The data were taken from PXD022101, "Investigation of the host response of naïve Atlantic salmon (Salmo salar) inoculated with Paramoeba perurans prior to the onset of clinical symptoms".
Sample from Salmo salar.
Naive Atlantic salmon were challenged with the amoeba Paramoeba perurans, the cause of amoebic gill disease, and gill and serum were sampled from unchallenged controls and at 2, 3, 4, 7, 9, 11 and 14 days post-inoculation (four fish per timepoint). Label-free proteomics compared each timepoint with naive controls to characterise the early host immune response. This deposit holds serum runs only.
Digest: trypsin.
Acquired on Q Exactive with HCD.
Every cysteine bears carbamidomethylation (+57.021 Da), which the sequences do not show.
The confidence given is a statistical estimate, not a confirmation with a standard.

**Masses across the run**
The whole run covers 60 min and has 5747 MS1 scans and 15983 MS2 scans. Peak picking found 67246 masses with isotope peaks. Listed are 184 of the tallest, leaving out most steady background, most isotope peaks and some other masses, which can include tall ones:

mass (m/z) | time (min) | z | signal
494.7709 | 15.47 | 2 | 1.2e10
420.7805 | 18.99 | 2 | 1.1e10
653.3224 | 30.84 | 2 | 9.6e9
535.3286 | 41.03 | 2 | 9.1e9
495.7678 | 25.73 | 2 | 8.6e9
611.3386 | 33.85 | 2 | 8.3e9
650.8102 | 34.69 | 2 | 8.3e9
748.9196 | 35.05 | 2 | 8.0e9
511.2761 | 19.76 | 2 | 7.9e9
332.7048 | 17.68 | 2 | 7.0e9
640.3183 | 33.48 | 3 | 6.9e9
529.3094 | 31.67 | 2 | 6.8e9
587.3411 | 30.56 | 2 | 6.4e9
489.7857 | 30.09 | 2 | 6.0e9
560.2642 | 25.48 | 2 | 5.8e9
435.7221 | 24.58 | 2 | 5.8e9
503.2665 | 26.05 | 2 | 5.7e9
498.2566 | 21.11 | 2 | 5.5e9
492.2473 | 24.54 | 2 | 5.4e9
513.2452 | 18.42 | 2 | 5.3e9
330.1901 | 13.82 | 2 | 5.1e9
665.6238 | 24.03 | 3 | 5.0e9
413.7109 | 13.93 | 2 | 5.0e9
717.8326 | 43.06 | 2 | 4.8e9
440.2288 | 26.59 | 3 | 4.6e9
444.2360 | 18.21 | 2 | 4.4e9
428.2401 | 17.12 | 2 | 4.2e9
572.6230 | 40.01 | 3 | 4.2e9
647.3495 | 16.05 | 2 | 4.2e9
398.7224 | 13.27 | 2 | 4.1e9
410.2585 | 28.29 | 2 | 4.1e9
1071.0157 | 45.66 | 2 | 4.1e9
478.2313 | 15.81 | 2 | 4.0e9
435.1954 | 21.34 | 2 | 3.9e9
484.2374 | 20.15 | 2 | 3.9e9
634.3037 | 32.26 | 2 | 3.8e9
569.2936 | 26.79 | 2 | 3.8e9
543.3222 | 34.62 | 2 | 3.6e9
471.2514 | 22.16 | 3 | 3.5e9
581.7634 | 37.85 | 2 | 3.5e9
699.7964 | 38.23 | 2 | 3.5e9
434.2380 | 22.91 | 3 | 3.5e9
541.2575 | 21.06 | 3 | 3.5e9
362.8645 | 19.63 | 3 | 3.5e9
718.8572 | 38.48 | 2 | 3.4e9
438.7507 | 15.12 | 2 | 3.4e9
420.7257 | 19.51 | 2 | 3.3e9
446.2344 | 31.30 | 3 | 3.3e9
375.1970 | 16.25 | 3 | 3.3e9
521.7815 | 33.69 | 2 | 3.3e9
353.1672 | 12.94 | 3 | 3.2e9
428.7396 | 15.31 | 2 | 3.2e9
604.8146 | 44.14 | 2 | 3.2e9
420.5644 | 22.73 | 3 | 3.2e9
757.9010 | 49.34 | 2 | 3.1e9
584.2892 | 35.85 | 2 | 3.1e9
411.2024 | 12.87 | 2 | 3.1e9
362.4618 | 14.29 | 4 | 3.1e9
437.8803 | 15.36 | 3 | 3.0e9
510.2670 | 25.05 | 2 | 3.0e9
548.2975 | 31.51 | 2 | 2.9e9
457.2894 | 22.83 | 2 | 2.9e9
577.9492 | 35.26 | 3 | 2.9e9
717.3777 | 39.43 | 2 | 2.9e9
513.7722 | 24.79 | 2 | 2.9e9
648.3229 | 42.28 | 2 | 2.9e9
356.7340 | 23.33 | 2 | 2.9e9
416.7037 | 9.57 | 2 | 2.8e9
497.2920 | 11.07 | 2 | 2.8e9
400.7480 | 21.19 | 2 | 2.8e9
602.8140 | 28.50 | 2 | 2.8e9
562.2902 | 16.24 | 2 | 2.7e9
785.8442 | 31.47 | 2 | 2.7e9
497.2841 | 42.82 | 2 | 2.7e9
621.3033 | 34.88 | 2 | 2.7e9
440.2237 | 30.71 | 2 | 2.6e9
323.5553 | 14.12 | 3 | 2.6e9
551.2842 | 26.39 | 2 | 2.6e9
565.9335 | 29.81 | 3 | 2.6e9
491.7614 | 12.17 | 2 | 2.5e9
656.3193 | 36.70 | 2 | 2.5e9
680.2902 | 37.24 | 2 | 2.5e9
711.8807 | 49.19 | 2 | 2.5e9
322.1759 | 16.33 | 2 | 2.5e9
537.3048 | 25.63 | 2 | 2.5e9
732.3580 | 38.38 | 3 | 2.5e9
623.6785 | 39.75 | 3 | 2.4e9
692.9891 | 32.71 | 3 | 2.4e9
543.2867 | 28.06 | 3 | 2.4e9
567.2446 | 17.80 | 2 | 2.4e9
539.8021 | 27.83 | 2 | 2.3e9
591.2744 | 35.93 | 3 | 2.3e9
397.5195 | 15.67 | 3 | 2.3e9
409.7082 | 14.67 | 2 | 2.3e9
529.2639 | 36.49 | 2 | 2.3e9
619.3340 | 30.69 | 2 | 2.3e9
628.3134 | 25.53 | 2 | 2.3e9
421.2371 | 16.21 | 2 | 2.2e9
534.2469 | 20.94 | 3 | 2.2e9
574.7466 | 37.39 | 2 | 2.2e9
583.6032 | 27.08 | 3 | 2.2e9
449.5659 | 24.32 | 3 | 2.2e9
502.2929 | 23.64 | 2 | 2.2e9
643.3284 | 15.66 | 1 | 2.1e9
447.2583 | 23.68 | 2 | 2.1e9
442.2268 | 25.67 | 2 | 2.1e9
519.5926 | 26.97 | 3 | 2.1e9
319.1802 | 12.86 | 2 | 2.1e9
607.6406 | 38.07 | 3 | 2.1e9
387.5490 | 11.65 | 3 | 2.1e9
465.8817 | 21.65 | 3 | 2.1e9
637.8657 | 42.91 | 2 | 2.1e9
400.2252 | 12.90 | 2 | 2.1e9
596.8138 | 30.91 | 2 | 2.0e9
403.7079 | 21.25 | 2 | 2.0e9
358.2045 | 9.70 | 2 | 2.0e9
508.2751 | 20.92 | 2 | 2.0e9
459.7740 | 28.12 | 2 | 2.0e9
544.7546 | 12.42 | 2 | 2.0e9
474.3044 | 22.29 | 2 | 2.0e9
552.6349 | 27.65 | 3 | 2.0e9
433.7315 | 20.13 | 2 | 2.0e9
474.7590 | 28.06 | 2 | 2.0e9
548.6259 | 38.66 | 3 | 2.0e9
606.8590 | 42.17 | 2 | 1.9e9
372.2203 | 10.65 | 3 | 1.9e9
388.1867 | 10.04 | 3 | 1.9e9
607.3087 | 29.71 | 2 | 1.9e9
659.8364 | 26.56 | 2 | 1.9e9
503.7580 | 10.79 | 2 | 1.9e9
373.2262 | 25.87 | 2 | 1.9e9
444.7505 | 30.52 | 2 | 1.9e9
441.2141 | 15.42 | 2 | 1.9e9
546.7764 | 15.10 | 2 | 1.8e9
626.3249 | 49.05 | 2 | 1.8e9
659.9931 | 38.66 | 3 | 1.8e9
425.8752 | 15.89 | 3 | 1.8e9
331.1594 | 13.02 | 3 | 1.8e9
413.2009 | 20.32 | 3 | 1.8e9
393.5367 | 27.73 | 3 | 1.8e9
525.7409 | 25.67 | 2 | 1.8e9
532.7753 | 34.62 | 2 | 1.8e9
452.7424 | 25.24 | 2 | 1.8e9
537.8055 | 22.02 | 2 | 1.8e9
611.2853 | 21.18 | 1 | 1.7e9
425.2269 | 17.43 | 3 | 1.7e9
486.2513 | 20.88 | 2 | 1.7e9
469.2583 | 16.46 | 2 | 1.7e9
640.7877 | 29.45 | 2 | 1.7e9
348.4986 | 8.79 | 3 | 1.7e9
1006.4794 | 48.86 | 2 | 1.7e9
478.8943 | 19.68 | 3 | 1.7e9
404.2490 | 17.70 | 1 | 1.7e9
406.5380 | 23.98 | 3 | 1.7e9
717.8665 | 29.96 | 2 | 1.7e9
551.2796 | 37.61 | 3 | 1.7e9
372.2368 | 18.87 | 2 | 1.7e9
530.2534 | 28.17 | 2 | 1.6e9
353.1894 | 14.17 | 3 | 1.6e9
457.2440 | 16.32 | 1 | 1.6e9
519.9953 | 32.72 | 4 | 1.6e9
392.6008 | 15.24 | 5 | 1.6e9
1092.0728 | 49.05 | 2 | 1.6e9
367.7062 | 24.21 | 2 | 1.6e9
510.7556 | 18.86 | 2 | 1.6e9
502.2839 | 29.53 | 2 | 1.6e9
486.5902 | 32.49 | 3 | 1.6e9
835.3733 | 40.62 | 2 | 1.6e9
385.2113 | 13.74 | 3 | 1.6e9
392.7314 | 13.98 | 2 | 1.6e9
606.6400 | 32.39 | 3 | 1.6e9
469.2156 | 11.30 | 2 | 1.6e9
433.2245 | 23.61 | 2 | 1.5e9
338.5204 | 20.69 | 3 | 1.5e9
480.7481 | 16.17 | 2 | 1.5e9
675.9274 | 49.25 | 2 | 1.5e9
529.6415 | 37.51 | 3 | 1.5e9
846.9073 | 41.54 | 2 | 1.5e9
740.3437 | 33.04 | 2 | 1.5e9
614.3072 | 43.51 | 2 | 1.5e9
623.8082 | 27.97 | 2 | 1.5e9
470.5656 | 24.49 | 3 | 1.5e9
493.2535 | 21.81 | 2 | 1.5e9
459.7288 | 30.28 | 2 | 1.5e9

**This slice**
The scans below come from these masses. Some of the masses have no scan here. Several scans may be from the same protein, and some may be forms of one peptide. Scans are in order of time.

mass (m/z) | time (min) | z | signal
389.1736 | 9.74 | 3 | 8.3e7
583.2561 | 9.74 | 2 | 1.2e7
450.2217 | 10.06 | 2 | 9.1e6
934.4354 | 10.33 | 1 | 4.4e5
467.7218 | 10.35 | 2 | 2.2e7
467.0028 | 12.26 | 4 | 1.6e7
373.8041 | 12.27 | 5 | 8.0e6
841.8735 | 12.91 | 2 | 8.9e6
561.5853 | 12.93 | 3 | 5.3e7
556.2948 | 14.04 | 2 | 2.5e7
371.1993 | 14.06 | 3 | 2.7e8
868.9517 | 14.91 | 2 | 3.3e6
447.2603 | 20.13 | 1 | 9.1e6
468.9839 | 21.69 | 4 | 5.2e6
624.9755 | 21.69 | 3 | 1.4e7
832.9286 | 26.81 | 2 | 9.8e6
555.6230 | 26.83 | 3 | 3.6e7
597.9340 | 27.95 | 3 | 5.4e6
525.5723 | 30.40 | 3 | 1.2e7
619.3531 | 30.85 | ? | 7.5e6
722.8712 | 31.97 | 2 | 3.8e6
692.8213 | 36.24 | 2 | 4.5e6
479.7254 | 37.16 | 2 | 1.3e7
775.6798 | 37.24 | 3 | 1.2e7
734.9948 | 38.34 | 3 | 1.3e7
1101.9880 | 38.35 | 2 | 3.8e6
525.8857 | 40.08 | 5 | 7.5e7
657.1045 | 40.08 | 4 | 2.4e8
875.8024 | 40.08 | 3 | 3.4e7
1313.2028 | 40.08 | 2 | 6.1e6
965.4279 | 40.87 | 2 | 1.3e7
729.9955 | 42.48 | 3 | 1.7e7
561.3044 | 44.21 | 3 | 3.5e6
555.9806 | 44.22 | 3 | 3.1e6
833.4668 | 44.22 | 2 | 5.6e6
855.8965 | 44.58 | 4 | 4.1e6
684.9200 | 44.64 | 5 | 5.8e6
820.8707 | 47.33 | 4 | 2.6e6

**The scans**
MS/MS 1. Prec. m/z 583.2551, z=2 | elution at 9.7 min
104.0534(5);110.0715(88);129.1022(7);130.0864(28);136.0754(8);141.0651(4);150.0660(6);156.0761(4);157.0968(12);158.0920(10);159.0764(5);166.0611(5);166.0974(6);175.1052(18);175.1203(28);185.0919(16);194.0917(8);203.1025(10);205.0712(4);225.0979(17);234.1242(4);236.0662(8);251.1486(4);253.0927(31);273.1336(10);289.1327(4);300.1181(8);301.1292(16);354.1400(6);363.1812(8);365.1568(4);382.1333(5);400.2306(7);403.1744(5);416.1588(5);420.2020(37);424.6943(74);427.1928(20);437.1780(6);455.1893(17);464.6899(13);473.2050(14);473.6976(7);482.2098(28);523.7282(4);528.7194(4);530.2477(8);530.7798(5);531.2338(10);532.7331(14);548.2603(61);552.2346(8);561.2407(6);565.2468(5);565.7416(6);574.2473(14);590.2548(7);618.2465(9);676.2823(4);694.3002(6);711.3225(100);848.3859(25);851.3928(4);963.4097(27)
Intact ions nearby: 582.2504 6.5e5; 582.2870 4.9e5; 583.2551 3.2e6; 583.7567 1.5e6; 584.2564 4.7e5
Likeliest peptide: TTDHYQGGMR (high, 99%)
Interpreted peaks:
711.3225	y(6)
110.0715	imm. H
424.6943	y(7) 2+
548.2603	y(5)
420.2020	y(4)
253.0927	int DH
482.2098	y(8) 2+
175.1203	y(1)
963.4097	y(8)
848.3859	y(7)
427.1928	a(4)
175.1052	a(2)
455.1893	b(4)
225.0979	int DH-CO
185.0919	b(2)-H2O
301.1292	int HY
473.2050	y(8)-H2O 2+
574.2473	parent-H2O 2+
532.7331	y(9) 2+
273.1336	int HY-CO
203.1025	b(2)
158.0920	y(1)-NH3
531.2338	y(5)-NH3
618.2465	b(5)
136.0754	imm. Y
300.1181	b(3)-H2O
363.1812	y(3)
473.6976	y(8)-NH3 2+
590.2548	a(5)
694.3002	y(6)-NH3
354.1400	int TDH
437.1780	b(4)-H2O
416.1588	int DHY
104.0534	imm. M
403.1744	y(4)-NH3
523.7282	y(9)-H2O 2+
289.1327	y(2)-NH3

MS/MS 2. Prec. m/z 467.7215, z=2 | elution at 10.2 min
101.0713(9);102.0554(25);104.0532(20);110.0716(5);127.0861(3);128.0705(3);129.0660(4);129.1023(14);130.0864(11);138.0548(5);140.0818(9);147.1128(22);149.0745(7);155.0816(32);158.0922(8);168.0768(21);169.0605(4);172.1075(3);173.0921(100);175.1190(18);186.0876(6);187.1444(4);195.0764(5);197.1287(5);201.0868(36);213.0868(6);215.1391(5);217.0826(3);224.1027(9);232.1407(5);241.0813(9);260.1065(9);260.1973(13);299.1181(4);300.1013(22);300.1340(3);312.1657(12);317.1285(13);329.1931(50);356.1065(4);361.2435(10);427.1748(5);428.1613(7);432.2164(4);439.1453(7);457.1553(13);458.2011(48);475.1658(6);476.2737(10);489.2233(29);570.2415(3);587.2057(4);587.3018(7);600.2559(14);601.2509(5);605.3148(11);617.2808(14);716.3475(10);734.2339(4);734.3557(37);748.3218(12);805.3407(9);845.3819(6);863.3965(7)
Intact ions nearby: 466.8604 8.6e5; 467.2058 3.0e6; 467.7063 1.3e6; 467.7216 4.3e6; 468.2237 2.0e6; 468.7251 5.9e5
Likeliest peptide: AEEEDTIK (high, 99%)
Interpreted peaks:
173.0921	a(2)
734.3557	y(6)
201.0868	b(2)
102.0554	imm. E
147.1128	y(1)
129.1023	y(1)-H2O
260.1973	y(2)
605.3148	y(5)
130.0864	y(1)-NH3
361.2435	y(3)
476.2737	y(4)
716.3475	y(6)-H2O
587.3018	y(5)-H2O
863.3965	y(7)
845.3819	y(7)-H2O
475.1658	int EEDT

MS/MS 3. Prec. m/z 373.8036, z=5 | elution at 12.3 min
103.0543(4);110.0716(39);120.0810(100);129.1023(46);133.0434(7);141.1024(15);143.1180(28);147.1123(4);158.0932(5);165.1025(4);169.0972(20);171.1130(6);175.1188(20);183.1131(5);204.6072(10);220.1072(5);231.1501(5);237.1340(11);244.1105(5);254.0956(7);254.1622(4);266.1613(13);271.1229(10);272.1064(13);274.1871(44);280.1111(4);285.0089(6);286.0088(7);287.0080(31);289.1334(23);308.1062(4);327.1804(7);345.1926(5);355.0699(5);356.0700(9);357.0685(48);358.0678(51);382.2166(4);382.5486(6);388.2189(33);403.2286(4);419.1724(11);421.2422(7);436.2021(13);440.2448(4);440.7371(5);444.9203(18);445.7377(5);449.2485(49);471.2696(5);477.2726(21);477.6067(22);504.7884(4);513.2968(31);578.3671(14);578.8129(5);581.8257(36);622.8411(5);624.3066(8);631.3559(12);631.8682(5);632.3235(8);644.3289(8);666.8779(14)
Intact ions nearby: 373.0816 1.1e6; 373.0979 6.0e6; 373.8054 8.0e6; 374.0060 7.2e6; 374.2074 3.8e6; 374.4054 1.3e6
Likeliest peptide: KCFPAVHKPRPSGEVR (high, 99%)
Interpreted peaks:
120.0810	imm. F
449.2485	y(8) 2+
274.1871	y(2)
110.0716	imm. H
581.8257	y(10) 2+
388.2189	y(10) 3+
513.2968	y(9) 2+
143.1180	int AV-CO
289.1334	b(2)
477.6067	y(13) 3+ M+1
477.2726	y(13) 3+
175.1188	y(1)
169.0972	int PA
444.9203	y(12) 3+
141.1024	int PA-CO
666.8779	y(12) 2+
436.2021	b(3)
266.1613	int HK
272.1064	b(2)-NH3
631.3559	y(11) 2+
237.1340	int VH
419.1724	b(3)-NH3
271.1229	b(2)-H2O
624.3066	int PRPSGE
421.2422	y(11) 3+
133.0434	imm. C(cam)
171.1130	int AV
158.0932	y(1)-NH3
440.7371	y(8)-NH3 2+
622.8411	y(11)-NH3 2+
403.2286	y(3)
440.2448	b(11) 3+
254.1622	int PR
280.1111	int CF-CO
308.1062	int CF

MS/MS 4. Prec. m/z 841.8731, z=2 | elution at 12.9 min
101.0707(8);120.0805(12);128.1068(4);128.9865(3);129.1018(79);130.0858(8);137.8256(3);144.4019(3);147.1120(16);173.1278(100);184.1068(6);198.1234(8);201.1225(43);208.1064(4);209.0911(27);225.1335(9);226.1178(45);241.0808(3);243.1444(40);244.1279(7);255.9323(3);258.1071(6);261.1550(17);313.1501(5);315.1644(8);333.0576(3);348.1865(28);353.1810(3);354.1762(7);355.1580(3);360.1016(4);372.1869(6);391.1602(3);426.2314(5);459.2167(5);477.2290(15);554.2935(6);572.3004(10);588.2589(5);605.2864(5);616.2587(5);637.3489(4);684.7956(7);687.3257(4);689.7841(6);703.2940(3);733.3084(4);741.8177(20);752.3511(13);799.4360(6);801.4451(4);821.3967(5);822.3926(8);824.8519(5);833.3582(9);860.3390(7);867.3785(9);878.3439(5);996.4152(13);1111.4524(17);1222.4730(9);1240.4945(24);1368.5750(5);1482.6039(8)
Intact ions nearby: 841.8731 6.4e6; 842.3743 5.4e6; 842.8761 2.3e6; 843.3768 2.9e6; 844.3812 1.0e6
Likeliest peptide: TVNKEDEDFQESNK (fairly high, 90%)
Interpreted peaks:
173.1278	a(2)
129.1018	y(1)-H2O
201.1225	b(2)
243.1444	y(2)-H2O
348.1865	y(3)
1240.4945	y(10)
741.8177	y(12) 2+
1111.4524	y(9)
261.1550	y(2)
147.1120	y(1)
477.2290	y(4)
752.3511	y(6)
996.4152	y(8)
120.0805	imm. F
572.3004	b(5)
867.3785	y(7)
833.3582	parent-NH3 2+
1222.4730	y(10)-H2O
101.0707	imm. Q
130.0858	y(1)-NH3
315.1644	b(3)
244.1279	y(2)-NH3
684.7956	y(11) 2+
354.1762	int NKE-H2O
372.1869	int NKE
258.1071	int QE
554.2935	b(5)-H2O
426.2314	b(4)-NH3
588.2589	y(5)-NH3
605.2864	y(5)
459.2167	y(4)-H2O
1368.5750	y(11)
733.3084	y(12)-NH3 2+
687.3257	b(6)
360.1016	int DED
391.1602	int DFQ
703.2940	b(12)-NH3 2+

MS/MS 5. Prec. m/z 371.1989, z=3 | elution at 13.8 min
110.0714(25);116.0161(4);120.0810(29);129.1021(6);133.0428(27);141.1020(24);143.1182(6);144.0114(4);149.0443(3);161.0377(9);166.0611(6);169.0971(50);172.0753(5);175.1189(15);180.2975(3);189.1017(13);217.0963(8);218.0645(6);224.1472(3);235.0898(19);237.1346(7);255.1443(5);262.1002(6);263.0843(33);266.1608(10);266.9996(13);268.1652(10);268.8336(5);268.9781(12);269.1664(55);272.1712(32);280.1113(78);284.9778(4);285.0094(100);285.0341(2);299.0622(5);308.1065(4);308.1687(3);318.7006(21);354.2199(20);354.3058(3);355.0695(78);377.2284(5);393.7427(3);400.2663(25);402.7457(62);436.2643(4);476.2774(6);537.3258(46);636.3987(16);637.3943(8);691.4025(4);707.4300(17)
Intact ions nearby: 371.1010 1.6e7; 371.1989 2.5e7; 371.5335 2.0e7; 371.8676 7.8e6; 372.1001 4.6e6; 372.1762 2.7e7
Likeliest peptide: CFPAVHKPR (high, 99%)
Interpreted peaks:
280.1113	a(2)
402.7457	y(7) 2+
269.1664	y(4) 2+
169.0971	int PA
537.3258	y(4)
272.1712	y(2)
120.0810	imm. F
133.0428	a(1)
110.0714	imm. H
400.2663	y(3)
141.1020	int PA-CO
318.7006	y(5) 2+
354.2199	y(6) 2+
707.4300	y(6)
636.3987	y(5)
175.1189	y(1)
268.1652	int PAV
266.1608	int HK
237.1346	int VH
476.2774	y(8) 2+
268.8336	y(7) 3+
255.1443	y(2)-NH3
308.1065	b(2)
436.2643	int AVHK

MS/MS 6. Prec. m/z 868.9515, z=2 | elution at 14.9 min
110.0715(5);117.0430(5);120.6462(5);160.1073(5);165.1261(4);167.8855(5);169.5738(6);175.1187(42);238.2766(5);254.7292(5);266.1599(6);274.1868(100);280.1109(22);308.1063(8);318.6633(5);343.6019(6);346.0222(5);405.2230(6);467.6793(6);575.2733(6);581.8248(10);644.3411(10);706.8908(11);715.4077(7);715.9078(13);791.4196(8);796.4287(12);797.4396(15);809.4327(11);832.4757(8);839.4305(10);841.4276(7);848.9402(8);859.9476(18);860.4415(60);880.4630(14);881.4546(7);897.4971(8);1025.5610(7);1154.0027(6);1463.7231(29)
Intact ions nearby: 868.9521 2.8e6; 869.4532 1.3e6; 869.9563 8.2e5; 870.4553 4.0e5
Compared with scan 3, the neutral mass is about 128.09 Da lighter. The peaks in common include that scan's y(1), y(2) and y(10) 2+. Moved by the same mass: that scan's b(3) to 308.1063 (b(2) here).
Likeliest peptide: CFPAVHKPRPSGEVR (fairly high, 90%)
Interpreted peaks:
274.1868	y(2)
860.4415	parent-NH3 2+
175.1187	y(1)
1463.7231	b(13)
280.1109	a(2)
859.9476	parent-H2O 2+
880.4630	y(8)-NH3
706.8908	y(13)-NH3 2+
644.3411	y(6)
581.8248	y(10) 2+
308.1063	b(2)
897.4971	y(8)
715.4077	y(13) 2+
266.1599	int HK
405.2230	int PAVH
575.2733	b(5)
110.0715	imm. H

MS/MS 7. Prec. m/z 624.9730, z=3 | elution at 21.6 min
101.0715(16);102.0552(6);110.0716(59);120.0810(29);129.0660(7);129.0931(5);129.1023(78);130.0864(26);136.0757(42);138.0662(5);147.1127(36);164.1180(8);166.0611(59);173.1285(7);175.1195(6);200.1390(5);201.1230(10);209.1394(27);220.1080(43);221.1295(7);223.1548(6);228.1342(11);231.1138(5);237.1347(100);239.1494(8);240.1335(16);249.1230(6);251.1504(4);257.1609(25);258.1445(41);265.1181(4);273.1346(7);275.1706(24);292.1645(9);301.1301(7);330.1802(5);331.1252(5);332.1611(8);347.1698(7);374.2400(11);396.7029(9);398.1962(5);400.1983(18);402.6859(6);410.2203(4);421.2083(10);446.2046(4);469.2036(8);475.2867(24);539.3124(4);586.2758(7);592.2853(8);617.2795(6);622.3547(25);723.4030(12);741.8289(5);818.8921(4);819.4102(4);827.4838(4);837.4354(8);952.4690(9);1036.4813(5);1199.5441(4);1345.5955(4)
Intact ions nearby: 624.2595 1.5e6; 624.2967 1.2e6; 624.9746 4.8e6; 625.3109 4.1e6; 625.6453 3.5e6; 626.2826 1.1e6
Likeliest peptide: VHYKEYTDNTFTVQK (high, 99%)
Interpreted peaks:
237.1347	b(2)
129.1023	y(1)-H2O
110.0716	imm. H
136.0757	imm. Y
258.1445	y(2)-NH3
147.1127	y(1)
120.0810	imm. F
209.1394	a(2)
130.0864	y(1)-NH3
257.1609	y(2)-H2O
622.3547	y(5)
475.2867	y(4)
275.1706	y(2)
400.1983	b(3)
101.0715	imm. Q
723.4030	y(6)
374.2400	y(3)
228.1342	int VQ
201.1230	int TV
421.2083	int YKE
292.1645	int YK
952.4690	y(8)
301.1301	int HY
173.1285	int TV-CO
273.1346	int HY-CO
221.1295	int TF-CO
617.2795	b(10)-H2O 2+
102.0552	imm. E
249.1230	int TF
331.1252	int TDN
231.1138	int TF-H2O
200.1390	int VQ-CO
1036.4813	b(8)
741.8289	b(12)-NH3 2+
265.1181	int YT
1199.5441	y(10)-NH3
818.8921	y(13) 2+
410.2203	y(7)-H2O 2+

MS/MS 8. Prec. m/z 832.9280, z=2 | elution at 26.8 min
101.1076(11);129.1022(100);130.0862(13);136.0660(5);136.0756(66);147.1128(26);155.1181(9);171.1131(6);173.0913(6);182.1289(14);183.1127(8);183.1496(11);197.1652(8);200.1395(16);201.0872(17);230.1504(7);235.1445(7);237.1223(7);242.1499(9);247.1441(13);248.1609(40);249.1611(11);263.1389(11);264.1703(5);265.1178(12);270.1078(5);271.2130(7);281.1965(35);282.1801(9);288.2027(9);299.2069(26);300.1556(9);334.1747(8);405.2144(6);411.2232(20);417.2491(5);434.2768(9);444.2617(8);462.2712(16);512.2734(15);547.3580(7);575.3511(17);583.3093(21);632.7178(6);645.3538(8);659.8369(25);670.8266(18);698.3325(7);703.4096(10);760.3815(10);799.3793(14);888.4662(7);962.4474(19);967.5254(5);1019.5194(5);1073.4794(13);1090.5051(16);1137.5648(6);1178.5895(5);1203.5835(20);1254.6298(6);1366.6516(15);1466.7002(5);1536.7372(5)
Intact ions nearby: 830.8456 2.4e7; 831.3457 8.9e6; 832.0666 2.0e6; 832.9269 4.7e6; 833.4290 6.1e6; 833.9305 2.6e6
Likeliest peptide: KAVYLQYTDATYTK (high, 99%)
Interpreted peaks:
129.1022	y(1)-H2O
136.0756	imm. Y
248.1609	y(2)
281.1965	b(3)-H2O
147.1128	y(1)
299.2069	b(3)
583.3093	y(5)
1203.5835	y(10)
411.2232	y(3)
962.4474	y(8)
575.3511	b(5)
200.1395	b(2)
462.2712	b(4)
1090.5051	y(9)
1366.6516	y(11)
512.2734	y(4)
182.1289	b(2)-H2O
799.3793	y(7)
130.0862	y(1)-NH3
1073.4794	y(9)-NH3
265.1178	int YT
263.1389	int VY
101.1076	a(1)
703.4096	b(6)
242.1499	int LQ
282.1801	b(3)-NH3
434.2768	a(4)
183.1127	b(2)-NH3
444.2617	b(4)-H2O
334.1747	int AVY
235.1445	int VY-CO
230.1504	y(2)-H2O
237.1223	int YT-CO
271.2130	a(3)
698.3325	y(6)
547.3580	a(5)
1254.6298	b(11)
171.1131	int AV
173.0913	int AT
405.2144	int YLQ
1536.7372	y(13)
967.5254	b(8)

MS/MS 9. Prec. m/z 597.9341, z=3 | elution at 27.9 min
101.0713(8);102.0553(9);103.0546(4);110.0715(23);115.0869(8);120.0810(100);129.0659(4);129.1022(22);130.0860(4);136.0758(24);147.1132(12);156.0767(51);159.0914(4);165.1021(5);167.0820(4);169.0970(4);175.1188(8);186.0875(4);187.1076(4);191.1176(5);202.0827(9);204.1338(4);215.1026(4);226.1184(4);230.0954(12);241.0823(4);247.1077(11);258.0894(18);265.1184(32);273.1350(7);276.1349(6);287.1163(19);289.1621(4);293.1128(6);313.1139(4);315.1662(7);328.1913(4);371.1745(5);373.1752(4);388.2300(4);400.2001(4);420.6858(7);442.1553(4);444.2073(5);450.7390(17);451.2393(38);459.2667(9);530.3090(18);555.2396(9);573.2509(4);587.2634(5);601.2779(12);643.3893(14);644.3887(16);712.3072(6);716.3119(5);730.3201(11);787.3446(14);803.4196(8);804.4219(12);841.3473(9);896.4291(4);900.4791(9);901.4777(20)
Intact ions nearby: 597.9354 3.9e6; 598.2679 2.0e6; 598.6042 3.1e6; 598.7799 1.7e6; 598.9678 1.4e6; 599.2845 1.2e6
Likeliest peptide: VDKEDEAFQESNLMH (high, 99%)
Interpreted peaks:
120.0810	imm. F
156.0767	y(1)
110.0715	imm. H
287.1163	y(2)
787.3446	b(7)
601.2779	y(5)
730.3201	y(6)
841.3473	y(7)-NH3
102.0553	imm. E
101.0713	imm. Q
420.6858	y(7)-H2O 2+
315.1662	int SNL
712.3072	y(6)-H2O
444.2073	int ESNL
587.2634	b(5)
716.3119	b(6)
400.2001	y(3)
187.1076	a(2)
215.1026	b(2)

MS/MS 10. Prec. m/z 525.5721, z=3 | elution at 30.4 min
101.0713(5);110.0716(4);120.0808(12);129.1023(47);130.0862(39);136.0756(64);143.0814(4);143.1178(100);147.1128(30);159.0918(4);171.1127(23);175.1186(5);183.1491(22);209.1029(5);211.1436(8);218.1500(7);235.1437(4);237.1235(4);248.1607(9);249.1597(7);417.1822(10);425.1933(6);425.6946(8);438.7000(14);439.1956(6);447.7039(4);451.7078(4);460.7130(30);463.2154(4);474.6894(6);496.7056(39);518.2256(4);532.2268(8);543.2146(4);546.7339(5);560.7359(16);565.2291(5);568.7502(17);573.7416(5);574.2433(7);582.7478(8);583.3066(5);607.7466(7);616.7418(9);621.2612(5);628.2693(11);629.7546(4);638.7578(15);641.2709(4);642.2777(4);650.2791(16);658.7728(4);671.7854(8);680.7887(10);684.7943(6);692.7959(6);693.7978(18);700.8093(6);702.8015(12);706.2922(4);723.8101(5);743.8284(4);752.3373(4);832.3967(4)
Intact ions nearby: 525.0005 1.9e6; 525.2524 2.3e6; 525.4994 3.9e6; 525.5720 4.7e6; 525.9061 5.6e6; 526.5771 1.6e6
Compared with scan 8, this peptide measures about 90.15 Da lighter. Shared peaks include scan 8's y(1), y(2) and y(5).
Likeliest peptide: AVYLQYTDATYTK, carrying a calcium ion in place of two protons (+37.947 Da) at an undetermined site (fairly high, 90%)
Interpreted peaks:
143.1178	a(2)
136.0756	imm. Y
129.1023	y(1)-H2O
130.0862	y(1)-NH3
147.1128	y(1)
171.1127	b(2)
693.7978	y(11)-H2O 2+
702.8015	y(11) 2+
248.1607	y(2)
583.3066	y(5)
101.0713	imm. Q
743.8284	y(12)-NH3 2+
752.3373	y(12) 2+

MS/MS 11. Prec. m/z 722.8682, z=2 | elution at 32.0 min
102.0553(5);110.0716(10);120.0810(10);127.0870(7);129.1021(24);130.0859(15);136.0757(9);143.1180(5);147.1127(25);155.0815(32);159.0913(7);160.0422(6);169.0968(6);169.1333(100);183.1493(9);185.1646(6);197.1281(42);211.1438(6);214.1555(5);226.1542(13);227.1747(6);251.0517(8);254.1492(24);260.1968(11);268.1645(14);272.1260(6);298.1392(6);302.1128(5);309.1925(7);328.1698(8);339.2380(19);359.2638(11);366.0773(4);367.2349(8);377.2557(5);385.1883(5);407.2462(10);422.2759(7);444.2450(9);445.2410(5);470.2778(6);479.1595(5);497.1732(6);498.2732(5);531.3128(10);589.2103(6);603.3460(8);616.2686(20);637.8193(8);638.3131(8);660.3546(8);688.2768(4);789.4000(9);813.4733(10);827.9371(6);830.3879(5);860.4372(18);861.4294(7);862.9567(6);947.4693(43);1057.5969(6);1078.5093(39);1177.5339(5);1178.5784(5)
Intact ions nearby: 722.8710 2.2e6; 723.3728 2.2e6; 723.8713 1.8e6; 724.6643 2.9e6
Likeliest peptide: LGPVMSAEEGDVIK (high, 99%)
Interpreted peaks:
947.4693	y(9)
1078.5093	y(10)
147.1127	y(1)
254.1492	int GPV
129.1021	y(1)-H2O
339.2380	a(4)
860.4372	y(8)
130.0859	y(1)-NH3
268.1645	b(3)
359.2638	y(3)
260.1968	y(2)
531.3128	y(5)
789.4000	y(7)
637.8193	y(12) 2+
328.1698	int PVM
367.2349	b(4)
660.3546	y(6)
470.2778	a(5)
272.1260	int GDV
102.0553	imm. E
143.1180	a(2)
385.1883	int GPVM
498.2732	b(5)

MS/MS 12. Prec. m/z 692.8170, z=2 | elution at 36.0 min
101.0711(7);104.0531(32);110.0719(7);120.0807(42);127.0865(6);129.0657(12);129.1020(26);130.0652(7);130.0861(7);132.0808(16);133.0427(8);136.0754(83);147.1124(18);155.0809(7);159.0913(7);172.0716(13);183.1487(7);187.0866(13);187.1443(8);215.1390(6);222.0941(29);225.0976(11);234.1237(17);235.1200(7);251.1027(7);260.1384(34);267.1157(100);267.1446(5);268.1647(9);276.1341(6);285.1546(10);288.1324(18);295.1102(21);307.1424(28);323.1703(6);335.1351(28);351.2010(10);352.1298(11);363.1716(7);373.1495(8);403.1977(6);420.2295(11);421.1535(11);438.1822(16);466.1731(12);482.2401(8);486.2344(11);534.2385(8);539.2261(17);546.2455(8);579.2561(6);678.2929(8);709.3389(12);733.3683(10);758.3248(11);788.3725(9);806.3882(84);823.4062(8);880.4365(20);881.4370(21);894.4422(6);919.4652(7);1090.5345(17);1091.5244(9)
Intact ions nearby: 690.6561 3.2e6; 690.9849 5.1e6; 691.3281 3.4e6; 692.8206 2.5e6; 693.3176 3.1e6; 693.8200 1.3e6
Likeliest peptide: MYGNLPGLTMCK (fairly high, 90%)
Interpreted peaks:
267.1157	a(2)
806.3882	y(7)
136.0754	imm. Y
104.0531	imm. M
335.1351	int YGN
307.1424	y(2)
129.1020	y(1)-H2O
295.1102	b(2)
147.1124	y(1)
1090.5345	y(10)
539.2261	y(4)
438.1822	y(3)
172.0716	int GN
466.1731	b(4)
709.3389	y(6)
352.1298	b(3)
421.1535	y(3)-NH3
285.1546	int GNL
788.3725	y(7)-H2O
268.1647	int LPG
133.0427	imm. C(cam)
187.1443	int LT-CO
130.0861	y(1)-NH3
155.0809	int PG
919.4652	y(8)
579.2561	b(5)
403.1977	int GLTM
215.1390	int LT
127.0865	int PG-CO

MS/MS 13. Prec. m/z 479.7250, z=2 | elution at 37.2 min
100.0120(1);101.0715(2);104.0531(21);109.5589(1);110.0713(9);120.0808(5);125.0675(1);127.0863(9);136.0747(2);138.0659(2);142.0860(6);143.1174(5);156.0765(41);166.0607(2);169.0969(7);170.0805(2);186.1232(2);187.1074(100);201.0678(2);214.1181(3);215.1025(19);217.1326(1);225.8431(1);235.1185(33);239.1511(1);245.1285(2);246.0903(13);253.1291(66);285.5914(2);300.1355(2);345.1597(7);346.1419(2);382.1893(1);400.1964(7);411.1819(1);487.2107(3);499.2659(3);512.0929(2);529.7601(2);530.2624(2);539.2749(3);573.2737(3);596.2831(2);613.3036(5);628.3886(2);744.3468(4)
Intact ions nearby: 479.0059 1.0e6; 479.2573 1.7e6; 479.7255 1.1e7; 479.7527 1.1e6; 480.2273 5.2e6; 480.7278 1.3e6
Likeliest peptide: DVMNVFPH (high, 99%)
Interpreted peaks:
187.1074	a(2)
253.1291	y(2)
156.0765	y(1)
235.1185	y(2)-H2O
104.0531	imm. M
215.1025	b(2)
246.0903	int MN
110.0713	imm. H
345.1597	int VMN
400.1964	y(3)
120.0808	imm. F
613.3036	y(5)
744.3468	y(6)
214.1181	int NV
499.2659	y(4)
186.1232	int NV-CO
596.2831	y(5)-NH3
346.1419	b(3)
245.1285	int FP
138.0659	y(1)-H2O
382.1893	y(3)-H2O
217.1326	int FP-CO

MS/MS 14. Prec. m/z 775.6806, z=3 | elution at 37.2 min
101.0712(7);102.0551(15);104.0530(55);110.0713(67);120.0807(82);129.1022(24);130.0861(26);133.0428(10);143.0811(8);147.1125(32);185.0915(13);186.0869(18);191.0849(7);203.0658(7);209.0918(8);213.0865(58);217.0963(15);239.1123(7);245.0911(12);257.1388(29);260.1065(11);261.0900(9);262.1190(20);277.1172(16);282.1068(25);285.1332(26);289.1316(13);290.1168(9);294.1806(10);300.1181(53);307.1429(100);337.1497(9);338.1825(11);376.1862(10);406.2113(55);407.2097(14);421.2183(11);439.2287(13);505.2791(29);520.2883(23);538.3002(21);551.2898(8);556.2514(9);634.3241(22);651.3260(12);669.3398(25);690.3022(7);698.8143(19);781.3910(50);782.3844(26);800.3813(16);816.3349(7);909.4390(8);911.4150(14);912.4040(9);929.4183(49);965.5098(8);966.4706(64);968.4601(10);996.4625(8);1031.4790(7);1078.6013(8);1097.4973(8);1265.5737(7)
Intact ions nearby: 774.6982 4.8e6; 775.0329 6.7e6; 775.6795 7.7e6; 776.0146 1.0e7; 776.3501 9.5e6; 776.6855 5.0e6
Likeliest peptide: ISHTVMMEPDSMGQFEVVCK (high, 99%)
Interpreted peaks:
307.1429	y(2)
120.0807	imm. F
110.0713	imm. H
966.4706	y(8)
213.0865	int PD
104.0530	imm. M
406.2113	y(3)
300.1181	int PDS
781.3910	y(6)
929.4183	b(8)
147.1125	y(1)
505.2791	y(4)
130.0861	y(1)-NH3
669.3398	b(6)
282.1068	int PDS-H2O
129.1022	y(1)-H2O
520.2883	b(5)-H2O
634.3241	y(5)
538.3002	b(5)
698.8143	y(12) 2+
186.0869	int GQ
800.3813	b(7)
277.1172	int FE
102.0551	imm. E
911.4150	b(8)-H2O
439.2287	b(4)
289.1316	y(2)-H2O
185.0915	int PD-CO
651.3260	b(6)-H2O
421.2183	b(4)-H2O
338.1825	b(3)
260.1065	int VC
133.0428	imm. C(cam)
376.1862	int FEV
261.0900	int ME
290.1168	y(2)-NH3
909.4390	y(7)
1097.4973	y(9)
690.3022	y(12)-NH3 2+
239.1123	int HT
101.0712	imm. Q
203.0658	int DS

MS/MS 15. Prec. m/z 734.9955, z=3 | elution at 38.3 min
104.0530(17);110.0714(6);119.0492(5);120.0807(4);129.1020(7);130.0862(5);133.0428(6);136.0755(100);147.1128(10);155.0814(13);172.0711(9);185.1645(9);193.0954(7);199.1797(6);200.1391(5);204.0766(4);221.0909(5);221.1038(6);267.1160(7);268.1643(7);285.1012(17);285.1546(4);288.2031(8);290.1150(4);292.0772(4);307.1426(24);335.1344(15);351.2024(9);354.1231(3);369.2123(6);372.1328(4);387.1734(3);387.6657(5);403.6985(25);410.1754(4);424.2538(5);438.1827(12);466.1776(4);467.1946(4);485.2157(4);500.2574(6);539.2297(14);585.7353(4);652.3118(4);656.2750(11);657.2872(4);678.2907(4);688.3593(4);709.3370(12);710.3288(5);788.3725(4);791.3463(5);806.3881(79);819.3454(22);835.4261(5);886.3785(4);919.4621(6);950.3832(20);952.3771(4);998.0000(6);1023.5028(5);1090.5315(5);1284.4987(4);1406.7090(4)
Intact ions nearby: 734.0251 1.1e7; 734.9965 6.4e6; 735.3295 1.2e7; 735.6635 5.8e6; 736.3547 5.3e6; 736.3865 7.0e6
Compared with scan 12, this peptide measures about 818.35 Da heavier. Recurring here: that scan's y(1), y(2), y(3), y(4), y(6), y(7), y(8) and y(10). Moved by the same mass: that scan's b(4) to 1284.4987 (b(11) here).
Likeliest peptide: M(ox)HSINGYMYGNLPGLTMCK (high, 99%)
Interpreted peaks:
136.0755	imm. Y
806.3881	y(7)
403.6985	y(7) 2+
307.1426	y(2)
819.3454	b(7)
950.3832	b(8)
285.1012	b(2)
104.0530	imm. M
335.1344	int NGY
539.2297	y(4)
155.0814	int PG
438.1827	y(3)
709.3370	y(6)
656.2750	b(6)
147.1128	y(1)
172.0711	int NG
193.0954	int GY-CO
129.1020	y(1)-H2O
268.1643	int LPG
133.0428	imm. C(cam)
110.0714	imm. H
369.2123	int PGLT
919.4621	y(8)
221.1038	b(2)-CH4SO
791.3463	a(7)
221.0909	int GY
130.0862	y(1)-NH3
1090.5315	y(10)
652.3118	y(5)
1284.4987	b(11)
788.3725	y(7)-H2O
290.1150	y(2)-NH3
292.0772	int MC
485.2157	b(4)
410.1754	b(7) 2+
285.1546	int ING
372.1328	b(3)
466.1776	int NGYM
585.7353	b(10) 2+
354.1231	b(3)-H2O

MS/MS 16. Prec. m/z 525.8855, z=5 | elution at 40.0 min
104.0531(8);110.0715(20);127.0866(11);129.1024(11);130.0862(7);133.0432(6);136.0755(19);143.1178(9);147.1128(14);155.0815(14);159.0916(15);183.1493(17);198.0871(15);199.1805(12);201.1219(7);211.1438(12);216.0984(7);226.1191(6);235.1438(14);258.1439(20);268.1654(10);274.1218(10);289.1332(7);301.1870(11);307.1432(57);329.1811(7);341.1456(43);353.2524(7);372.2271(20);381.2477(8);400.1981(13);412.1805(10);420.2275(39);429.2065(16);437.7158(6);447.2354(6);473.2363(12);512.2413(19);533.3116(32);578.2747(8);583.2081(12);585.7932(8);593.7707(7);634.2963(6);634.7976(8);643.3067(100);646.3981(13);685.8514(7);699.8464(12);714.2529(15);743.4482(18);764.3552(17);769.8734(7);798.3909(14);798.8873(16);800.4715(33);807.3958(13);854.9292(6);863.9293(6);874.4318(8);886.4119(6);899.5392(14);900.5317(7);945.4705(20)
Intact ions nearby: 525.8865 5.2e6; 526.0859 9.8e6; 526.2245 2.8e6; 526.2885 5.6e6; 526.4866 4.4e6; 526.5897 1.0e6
Likeliest peptide: VYHSHLHAPQDIASGLVGPLIICK (high, 99%)
Interpreted peaks:
643.3067	b(11) 2+
307.1432	y(2)
341.1456	int PQD
420.2275	y(3)
800.4715	y(7)
533.3116	y(4)
945.4705	b(8)
372.2271	y(6) 2+
258.1439	int SGL
110.0715	imm. H
136.0755	imm. Y
743.4482	y(6)
183.1493	int PL-CO
798.8873	b(15)-NH3 2+
429.2065	b(11) 3+
198.0871	int ASG-H2O
155.0815	int GP
899.5392	y(8)
147.1128	y(1)
235.1438	a(2)
798.3909	b(15)-H2O 2+
400.1981	b(3)
646.3981	y(5)
807.3958	b(15) 2+
699.8464	b(12) 2+
211.1438	int PL
473.2363	b(8) 2+
129.1024	y(1)-H2O
127.0866	int GP-CO
274.1218	int IC
268.1654	int GPL
412.1805	int APQD
585.7932	b(10) 2+
874.4318	b(7)
381.2477	int GPLI
634.7976	b(11)-NH3 2+
130.0862	y(1)-NH3
216.0984	int ASG
329.1811	int IASG
769.8734	b(14)-H2O 2+
289.1332	y(2)-H2O
863.9293	b(16) 2+
133.0432	imm. C(cam)
634.2963	b(11)-H2O 2+
226.1191	int PQ
437.7158	b(7) 2+
854.9292	b(16)-H2O 2+
Probably mixed in: HGTDDGMVWMNWK, 3+, precursor 526.23. Ions: y(3) 447.2354, y(4) 578.2747, b(6) 583.2081, b(7) 714.2529, y(5) 764.3552

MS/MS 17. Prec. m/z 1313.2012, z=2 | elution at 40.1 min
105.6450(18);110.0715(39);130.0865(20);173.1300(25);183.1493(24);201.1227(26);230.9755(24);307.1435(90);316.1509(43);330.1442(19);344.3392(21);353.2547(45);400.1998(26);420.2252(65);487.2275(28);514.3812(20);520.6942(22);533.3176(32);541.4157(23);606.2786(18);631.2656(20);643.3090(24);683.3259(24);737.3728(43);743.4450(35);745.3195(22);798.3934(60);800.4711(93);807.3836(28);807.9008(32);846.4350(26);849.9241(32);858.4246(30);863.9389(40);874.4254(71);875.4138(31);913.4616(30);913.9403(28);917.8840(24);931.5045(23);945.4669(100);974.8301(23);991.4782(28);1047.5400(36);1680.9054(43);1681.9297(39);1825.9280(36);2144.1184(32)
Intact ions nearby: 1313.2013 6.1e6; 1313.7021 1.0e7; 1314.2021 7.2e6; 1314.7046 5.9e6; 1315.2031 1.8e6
Same neutral mass as scan 16, in a different charge state and at about the same time. Recurring here: that scan's b(8), b(15) 2+, b(16) 2+, y(2), y(3), y(4), y(6) and y(7).
Likeliest peptide: VYHSHLHAPQDIASGLVGPLIICK (high, 99%)
Interpreted peaks:
945.4669	b(8)
800.4711	y(7)
307.1435	y(2)
874.4254	b(7)
420.2252	y(3)
798.3934	b(15)-H2O 2+
1680.9054	y(16)
737.3728	b(6)
863.9389	b(16) 2+
110.0715	imm. H
1825.9280	b(17)
743.4450	y(6)
533.3176	y(4)
913.4616	b(17) 2+
807.3836	b(15) 2+
487.2275	b(4)
400.1998	b(3)
846.4350	a(7)
130.0865	y(1)-NH3
606.2786	b(5)-H2O

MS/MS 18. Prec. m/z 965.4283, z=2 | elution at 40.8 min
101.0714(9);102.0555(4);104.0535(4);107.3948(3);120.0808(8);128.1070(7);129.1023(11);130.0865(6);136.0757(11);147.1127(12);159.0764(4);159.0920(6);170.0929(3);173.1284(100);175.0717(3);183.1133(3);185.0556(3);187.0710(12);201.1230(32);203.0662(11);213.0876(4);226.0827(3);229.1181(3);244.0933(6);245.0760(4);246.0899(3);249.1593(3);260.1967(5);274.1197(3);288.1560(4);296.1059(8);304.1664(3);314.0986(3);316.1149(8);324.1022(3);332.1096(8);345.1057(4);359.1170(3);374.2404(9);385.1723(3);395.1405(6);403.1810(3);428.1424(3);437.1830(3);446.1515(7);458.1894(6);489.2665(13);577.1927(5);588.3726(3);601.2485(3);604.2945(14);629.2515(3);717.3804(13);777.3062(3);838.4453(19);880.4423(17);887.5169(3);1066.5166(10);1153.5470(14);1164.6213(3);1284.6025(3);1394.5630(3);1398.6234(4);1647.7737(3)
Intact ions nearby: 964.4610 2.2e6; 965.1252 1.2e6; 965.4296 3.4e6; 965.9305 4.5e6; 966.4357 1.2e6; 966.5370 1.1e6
Likeliest peptide: TVSDENMSWYLDDNIK (high, 99%)
Interpreted peaks:
173.1284	a(2)
201.1230	b(2)
880.4423	y(7)
604.2945	y(5)
1153.5470	y(9)
717.3804	y(6)
489.2665	y(4)
147.1127	y(1)
203.0662	int SD
136.0757	imm. Y
129.1023	y(1)-H2O
1066.5166	y(8)
374.2404	y(3)
332.1096	int SDE
446.1515	int SDEN
130.0865	y(1)-NH3
244.0933	int EN
458.1894	int LDDN
159.0920	imm. W
260.1967	y(2)
288.1560	b(3)
345.1057	int DDN
102.0555	imm. E
104.0535	imm. M
245.0760	int DE
1398.6234	y(11)
1284.6025	y(10)
403.1810	b(4)
359.1170	int DEN
314.0986	int SDE-H2O
777.3062	b(7)
183.1133	b(2)-H2O
229.1181	int LD
437.1830	int SWY
274.1197	int SW
385.1723	b(4)-H2O
246.0899	int NM
226.0827	int EN-H2O
175.0717	int SD-CO
185.0556	int SD-H2O

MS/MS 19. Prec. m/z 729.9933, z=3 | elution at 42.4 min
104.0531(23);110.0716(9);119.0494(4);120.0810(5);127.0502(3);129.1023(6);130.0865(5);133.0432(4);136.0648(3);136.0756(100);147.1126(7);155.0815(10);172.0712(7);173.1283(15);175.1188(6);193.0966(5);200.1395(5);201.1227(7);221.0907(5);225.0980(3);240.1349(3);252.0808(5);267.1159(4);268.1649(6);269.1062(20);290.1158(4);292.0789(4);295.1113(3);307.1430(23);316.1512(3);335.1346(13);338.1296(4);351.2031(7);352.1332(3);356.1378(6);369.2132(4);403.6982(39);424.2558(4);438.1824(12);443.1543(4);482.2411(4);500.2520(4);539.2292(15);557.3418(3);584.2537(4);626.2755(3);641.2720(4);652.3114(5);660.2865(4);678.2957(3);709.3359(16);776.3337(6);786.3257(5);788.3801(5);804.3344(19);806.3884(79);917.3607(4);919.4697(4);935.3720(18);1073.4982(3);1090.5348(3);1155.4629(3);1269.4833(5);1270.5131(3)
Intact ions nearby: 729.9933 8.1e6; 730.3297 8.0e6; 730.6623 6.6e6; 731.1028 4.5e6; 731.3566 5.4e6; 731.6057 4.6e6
Relative to scan 15, this peptide measures about 15.01 Da lighter. Recurring here: that scan's y(3), y(4), y(5), y(6), y(7), y(7) 2+, y(8) and y(10). Moved by the same mass: scan 15's b(6) to 641.2720, b(7) to 804.3344, b(8) to 935.3720.
Likeliest peptide: MHSIN(deam)GYMYGNLPGLTMCK (high, 98%)
Interpreted peaks:
136.0756	imm. Y
806.3884	y(7)
403.6982	y(7) 2+
307.1430	y(2)
104.0531	imm. M
269.1062	b(2)
804.3344	b(7)
935.3720	b(8)
709.3359	y(6)
173.1283	int SI-CO
539.2292	y(4)
335.1346	int YGN
438.1824	y(3)
155.0815	int PG
110.0716	imm. H
147.1126	y(1)
201.1227	int SI
172.0712	int GN
776.3337	a(7)
356.1378	b(3)
129.1023	y(1)-H2O
268.1649	int LPG
221.0907	int GY
788.3801	y(7)-H2O
652.3114	y(5)
130.0865	y(1)-NH3
786.3257	b(7)-H2O
193.0966	int GY-CO
919.4697	y(8)
267.1159	int YM-CO
369.2132	int PGLT
917.3607	b(8)-H2O
641.2720	b(6)
338.1296	b(3)-H2O
133.0432	imm. C(cam)
290.1158	y(2)-NH3
292.0789	int MC
584.2537	b(5)
500.2520	int PGLTM
660.2865	int PGLTMC
1090.5348	y(10)
225.0980	int HS
352.1332	int GYM
316.1512	int SIN(deam)
295.1113	int YM
1155.4629	b(10)

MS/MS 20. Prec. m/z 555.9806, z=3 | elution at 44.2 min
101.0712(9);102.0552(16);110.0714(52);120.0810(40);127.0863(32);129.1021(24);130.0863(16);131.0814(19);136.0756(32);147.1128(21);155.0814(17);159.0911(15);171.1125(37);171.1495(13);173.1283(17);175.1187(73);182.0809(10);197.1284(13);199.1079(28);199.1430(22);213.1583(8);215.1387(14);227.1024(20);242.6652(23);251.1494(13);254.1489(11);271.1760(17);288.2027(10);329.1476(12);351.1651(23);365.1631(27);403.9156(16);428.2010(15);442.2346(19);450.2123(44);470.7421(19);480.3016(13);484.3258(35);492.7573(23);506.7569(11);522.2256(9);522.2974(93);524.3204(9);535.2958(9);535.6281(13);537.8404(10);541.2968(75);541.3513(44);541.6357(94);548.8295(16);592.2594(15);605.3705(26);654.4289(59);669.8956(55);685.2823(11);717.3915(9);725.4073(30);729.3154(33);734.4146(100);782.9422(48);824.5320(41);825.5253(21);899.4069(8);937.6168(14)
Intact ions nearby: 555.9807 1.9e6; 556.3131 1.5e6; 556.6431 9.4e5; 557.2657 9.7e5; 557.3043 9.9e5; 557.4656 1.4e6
Likeliest peptide: TPEELHLGILGPVIR with a sodium ion in place of a proton (+21.982 Da) (unlocalised) (fairly high, 90%)
Interpreted peaks:
734.4146	y(13) 2+
522.2974	y(14) 3+
175.1187	y(1)
654.4289	y(6)
669.8956	y(12) 2+
110.0714	imm. H
782.9422	y(14) 2+
450.2123	b(8) 2+
541.3513	y(5)
824.5320	y(8)
171.1125	a(2)
484.3258	y(4)
729.3154	b(6)
127.0863	int GP-CO
725.4073	y(13)-H2O 2+
199.1079	b(2)
365.1631	b(6) 2+
242.6652	y(4) 2+
227.1024	int PE
271.1760	y(5) 2+
155.0814	int GP
102.0552	imm. E
592.2594	b(5)
937.6168	y(9)
197.1284	int PV
251.1494	int LH
254.1489	int GPV
506.7569	b(9) 2+
288.2027	y(2)
537.8404	y(10) 2+
524.3204	y(5)-NH3
213.1583	int VI

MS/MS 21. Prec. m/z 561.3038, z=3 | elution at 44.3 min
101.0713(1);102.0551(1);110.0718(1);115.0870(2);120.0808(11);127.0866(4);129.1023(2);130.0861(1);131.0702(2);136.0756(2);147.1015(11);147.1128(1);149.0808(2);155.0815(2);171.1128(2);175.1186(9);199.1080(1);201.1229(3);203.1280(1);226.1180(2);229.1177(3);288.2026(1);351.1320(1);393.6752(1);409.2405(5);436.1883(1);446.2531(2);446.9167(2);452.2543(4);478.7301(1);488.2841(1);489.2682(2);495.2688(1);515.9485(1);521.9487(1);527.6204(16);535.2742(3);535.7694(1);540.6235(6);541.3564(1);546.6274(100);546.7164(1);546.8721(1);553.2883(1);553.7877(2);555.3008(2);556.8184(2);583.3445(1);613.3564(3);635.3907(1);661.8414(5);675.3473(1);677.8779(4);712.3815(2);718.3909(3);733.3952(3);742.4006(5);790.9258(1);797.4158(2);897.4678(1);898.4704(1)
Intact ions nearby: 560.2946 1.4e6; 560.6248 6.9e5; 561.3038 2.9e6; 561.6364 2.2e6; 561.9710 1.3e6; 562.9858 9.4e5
Likeliest peptide: no reliable match

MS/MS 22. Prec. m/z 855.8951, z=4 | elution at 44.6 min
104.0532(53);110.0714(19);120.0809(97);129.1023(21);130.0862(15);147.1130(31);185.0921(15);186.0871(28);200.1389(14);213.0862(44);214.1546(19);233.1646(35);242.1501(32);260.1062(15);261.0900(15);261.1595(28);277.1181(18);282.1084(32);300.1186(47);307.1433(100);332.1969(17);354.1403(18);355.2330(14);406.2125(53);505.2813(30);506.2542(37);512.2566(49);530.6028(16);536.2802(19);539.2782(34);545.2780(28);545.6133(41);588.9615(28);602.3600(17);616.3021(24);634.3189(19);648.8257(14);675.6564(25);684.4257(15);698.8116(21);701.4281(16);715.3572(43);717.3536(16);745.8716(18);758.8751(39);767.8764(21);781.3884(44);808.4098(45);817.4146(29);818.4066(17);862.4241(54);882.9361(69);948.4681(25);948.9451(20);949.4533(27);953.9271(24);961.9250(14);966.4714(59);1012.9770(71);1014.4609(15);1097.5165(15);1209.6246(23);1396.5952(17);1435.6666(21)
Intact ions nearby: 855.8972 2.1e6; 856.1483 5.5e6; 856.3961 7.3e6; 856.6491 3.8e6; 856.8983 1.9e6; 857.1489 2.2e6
Relative to scan 14, the neutral mass is about 1095.53 Da heavier. Shared peaks include scan 14's y(2), y(3), y(4), y(5), y(6), y(8), y(9) and y(12) 2+.
Likeliest peptide: RDVMNVFPHISHTVMMEPDSMGQFEVVCK (high, 99%)
Interpreted peaks:
307.1433	y(2)
120.0809	imm. F
1012.9770	b(17) 2+
882.9361	b(15) 2+
966.4714	y(8)
862.4241	b(7)
104.0532	imm. M
406.2125	y(3)
512.2566	b(13) 3+
300.1186	int PDS
808.4098	b(14)-H2O 2+
781.3884	y(6)
213.0862	int PD
715.3572	b(6)
545.6133	b(14) 3+ M+1
758.8751	b(13)-H2O 2+
282.1084	int PDS-H2O
147.1130	y(1)
505.2813	y(4)
817.4146	b(14) 2+
545.2780	b(14) 3+
588.9615	b(15) 3+
186.0871	int GQ
949.4533	y(8)-NH3
948.4681	b(16) 2+
675.6564	b(17) 3+
616.3021	y(5)-H2O
1209.6246	b(10)
129.1023	y(1)-H2O
698.8116	y(12) 2+
767.8764	b(13) 2+
634.3189	y(5)
110.0714	imm. H
277.1181	int FE
717.3536	b(12) 2+
260.1062	int VC
1097.5165	y(9)
185.0921	int PD-CO
261.0900	int ME
130.0862	y(1)-NH3
648.8257	b(11) 2+

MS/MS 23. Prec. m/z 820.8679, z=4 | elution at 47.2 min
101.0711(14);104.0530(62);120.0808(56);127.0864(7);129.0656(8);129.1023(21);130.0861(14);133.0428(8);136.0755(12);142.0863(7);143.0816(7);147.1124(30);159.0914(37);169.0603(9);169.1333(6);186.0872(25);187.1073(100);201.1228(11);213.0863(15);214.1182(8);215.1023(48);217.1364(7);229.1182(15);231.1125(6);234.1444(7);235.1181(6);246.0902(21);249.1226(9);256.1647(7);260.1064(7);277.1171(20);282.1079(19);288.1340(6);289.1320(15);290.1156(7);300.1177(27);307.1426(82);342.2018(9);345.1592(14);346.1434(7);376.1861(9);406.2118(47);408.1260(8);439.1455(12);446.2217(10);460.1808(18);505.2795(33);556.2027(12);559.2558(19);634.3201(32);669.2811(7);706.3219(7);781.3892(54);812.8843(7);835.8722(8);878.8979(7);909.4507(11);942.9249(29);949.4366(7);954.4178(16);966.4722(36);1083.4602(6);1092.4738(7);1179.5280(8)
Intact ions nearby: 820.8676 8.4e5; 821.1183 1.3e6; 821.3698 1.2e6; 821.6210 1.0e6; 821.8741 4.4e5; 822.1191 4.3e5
Against scan 22, the neutral mass is about 140.11 Da lighter. Shared peaks include scan 22's y(1), y(2), y(3), y(4), y(5), y(6) and y(8). Moved by the same mass, divided by the ion's charge: scan 22's b(15) 2+ to 812.8843 (b(14) 2+ here), b(17) 2+ to 942.9249 (b(16) 2+ here).
Likeliest peptide: DVMNVFPHISHTVM(ox)MEPDSMGQFEVVCK (fairly high, 90%); alternatively DVMNVFPHISHTVMM(ox)EPDSMGQFEVVCK (very low, 10%)
Localization is not certain.
Interpreted peaks for the first candidate:
187.1073	a(2)
307.1426	y(2)
104.0530	imm. M
120.0808	imm. F
781.3892	y(6)
215.1023	b(2)
406.2118	y(3)
966.4722	y(8)
505.2795	y(4)
634.3201	y(5)
147.1124	y(1)
942.9249	b(16) 2+
300.1177	int PDS
186.0872	int GQ
129.1023	y(1)-H2O
246.0902	int MN
277.1171	int FE
559.2558	b(5)
282.1079	int PDS-H2O
460.1808	b(4)
213.0863	int PD
229.1182	int EV
289.1320	y(2)-H2O
130.0861	y(1)-NH3
101.0711	imm. Q
345.1592	int VMN
909.4507	y(7)
201.1228	int IS
446.2217	y(7)-H2O 2+
376.1861	int FEV
249.1226	int FE-CO
214.1182	int NV
133.0428	imm. C(cam)
408.1260	int M(ox)ME
260.1064	int VC
949.4366	y(8)-NH3
346.1434	b(3)
812.8843	b(14) 2+
290.1156	y(2)-NH3
706.3219	b(6)
1092.4738	b(19) 2+
235.1181	int PH

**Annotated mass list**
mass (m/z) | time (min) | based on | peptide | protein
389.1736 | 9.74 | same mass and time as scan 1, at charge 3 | TTDHYQGGMR | ferroxidase (A0A1S3KL83)
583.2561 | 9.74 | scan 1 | TTDHYQGGMR | ferroxidase (A0A1S3KL83)
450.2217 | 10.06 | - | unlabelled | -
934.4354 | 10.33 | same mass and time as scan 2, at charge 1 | AEEEDTIK | ferroxidase (A0A1S3KL83)
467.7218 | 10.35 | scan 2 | AEEEDTIK | ferroxidase (A0A1S3KL83)
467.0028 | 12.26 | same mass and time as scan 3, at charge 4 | KCFPAVHKPRPSGEVR | ferroxidase (A0A1S3KL83)
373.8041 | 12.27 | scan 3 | KCFPAVHKPRPSGEVR | ferroxidase (A0A1S3KL83)
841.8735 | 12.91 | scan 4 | TVNKEDEDFQESNK | ferroxidase (A0A1S3KL83)
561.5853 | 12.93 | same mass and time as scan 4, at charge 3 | TVNKEDEDFQESNK | ferroxidase (A0A1S3KL83)
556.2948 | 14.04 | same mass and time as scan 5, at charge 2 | CFPAVHKPR | ferroxidase (A0A1S3KL83)
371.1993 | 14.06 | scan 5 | CFPAVHKPR | ferroxidase (A0A1S3KL83)
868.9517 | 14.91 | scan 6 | CFPAVHKPRPSGEVR | ferroxidase (A0A1S3KL83)
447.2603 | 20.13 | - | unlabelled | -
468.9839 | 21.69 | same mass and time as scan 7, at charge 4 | VHYKEYTDNTFTVQK | ferroxidase (A0A1S3KL83)
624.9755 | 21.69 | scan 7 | VHYKEYTDNTFTVQK | ferroxidase (A0A1S3KL83)
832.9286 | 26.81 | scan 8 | KAVYLQYTDATYTK | ferroxidase (A0A1S3KL83)
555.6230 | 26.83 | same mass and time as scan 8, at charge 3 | KAVYLQYTDATYTK | ferroxidase (A0A1S3KL83)
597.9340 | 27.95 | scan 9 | VDKEDEAFQESNLMH | ferroxidase (A0A1S3KL83)
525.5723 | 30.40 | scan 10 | AVYLQYTDATYTK + a calcium ion in place of two protons (+37.947 Da) (site open) | ferroxidase (A0A1S3KL83)
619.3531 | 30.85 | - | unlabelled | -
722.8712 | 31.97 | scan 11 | LGPVMSAEEGDVIK | ferroxidase (A0A1S3KL83)
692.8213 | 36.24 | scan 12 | MYGNLPGLTMCK | ferroxidase (A0A1S3KL83)
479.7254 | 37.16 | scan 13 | DVMNVFPH | ferroxidase (A0A1S3KL83)
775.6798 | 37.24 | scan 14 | ISHTVMMEPDSMGQFEVVCK | ferroxidase (A0A1S3KL83)
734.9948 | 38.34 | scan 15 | M(ox)HSINGYMYGNLPGLTMCK | ferroxidase (A0A1S3KL83)
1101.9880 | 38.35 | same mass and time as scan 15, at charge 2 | M(ox)HSINGYMYGNLPGLTMCK | ferroxidase (A0A1S3KL83)
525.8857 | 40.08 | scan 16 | VYHSHLHAPQDIASGLVGPLIICK | ferroxidase (A0A1S3KL83)
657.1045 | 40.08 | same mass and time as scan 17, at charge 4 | VYHSHLHAPQDIASGLVGPLIICK | ferroxidase (A0A1S3KL83)
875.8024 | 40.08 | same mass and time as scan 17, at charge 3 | VYHSHLHAPQDIASGLVGPLIICK | ferroxidase (A0A1S3KL83)
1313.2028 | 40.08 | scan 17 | VYHSHLHAPQDIASGLVGPLIICK | ferroxidase (A0A1S3KL83)
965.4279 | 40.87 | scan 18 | TVSDENMSWYLDDNIK | ferroxidase (A0A1S3KL83)
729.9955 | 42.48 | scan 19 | MHSIN(deam)GYMYGNLPGLTMCK | ferroxidase (A0A1S3KL83)
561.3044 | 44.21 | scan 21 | unlabelled | -
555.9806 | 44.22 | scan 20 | TPEELHLGILGPVIR plus a sodium ion in place of a proton (+21.982 Da), site not determined | ferroxidase (A0A1S3KL83)
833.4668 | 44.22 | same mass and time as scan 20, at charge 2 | TPEELHLGILGPVIR with a sodium ion in place of a proton (+21.982 Da) (unlocalised) | ferroxidase (A0A1S3KL83)
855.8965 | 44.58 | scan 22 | RDVMNVFPHISHTVMMEPDSMGQFEVVCK | ferroxidase (A0A1S3KL83)
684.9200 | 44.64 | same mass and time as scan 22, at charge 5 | RDVMNVFPHISHTVMMEPDSMGQFEVVCK | ferroxidase (A0A1S3KL83)
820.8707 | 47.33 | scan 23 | DVMNVFPHISHTVM(ox)MEPDSMGQFEVVCK (site uncertain) | ferroxidase (A0A1S3KL83)

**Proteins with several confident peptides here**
- Scans 1, 2, 3, 4, 5, 6, 7, 8, 9, 10, 11, 12, 13, 14, 15, 16, 17, 18, 19, 20, 22 and 23: 20 peptides of ferroxidase (cp, A0A1S3KL83). These scans cover residues 72-85, 96-109, 181-204, 225-240, 290-304, 400-415, 465-479, 482-504, 660-692 and 726-764 of its 1122 residues.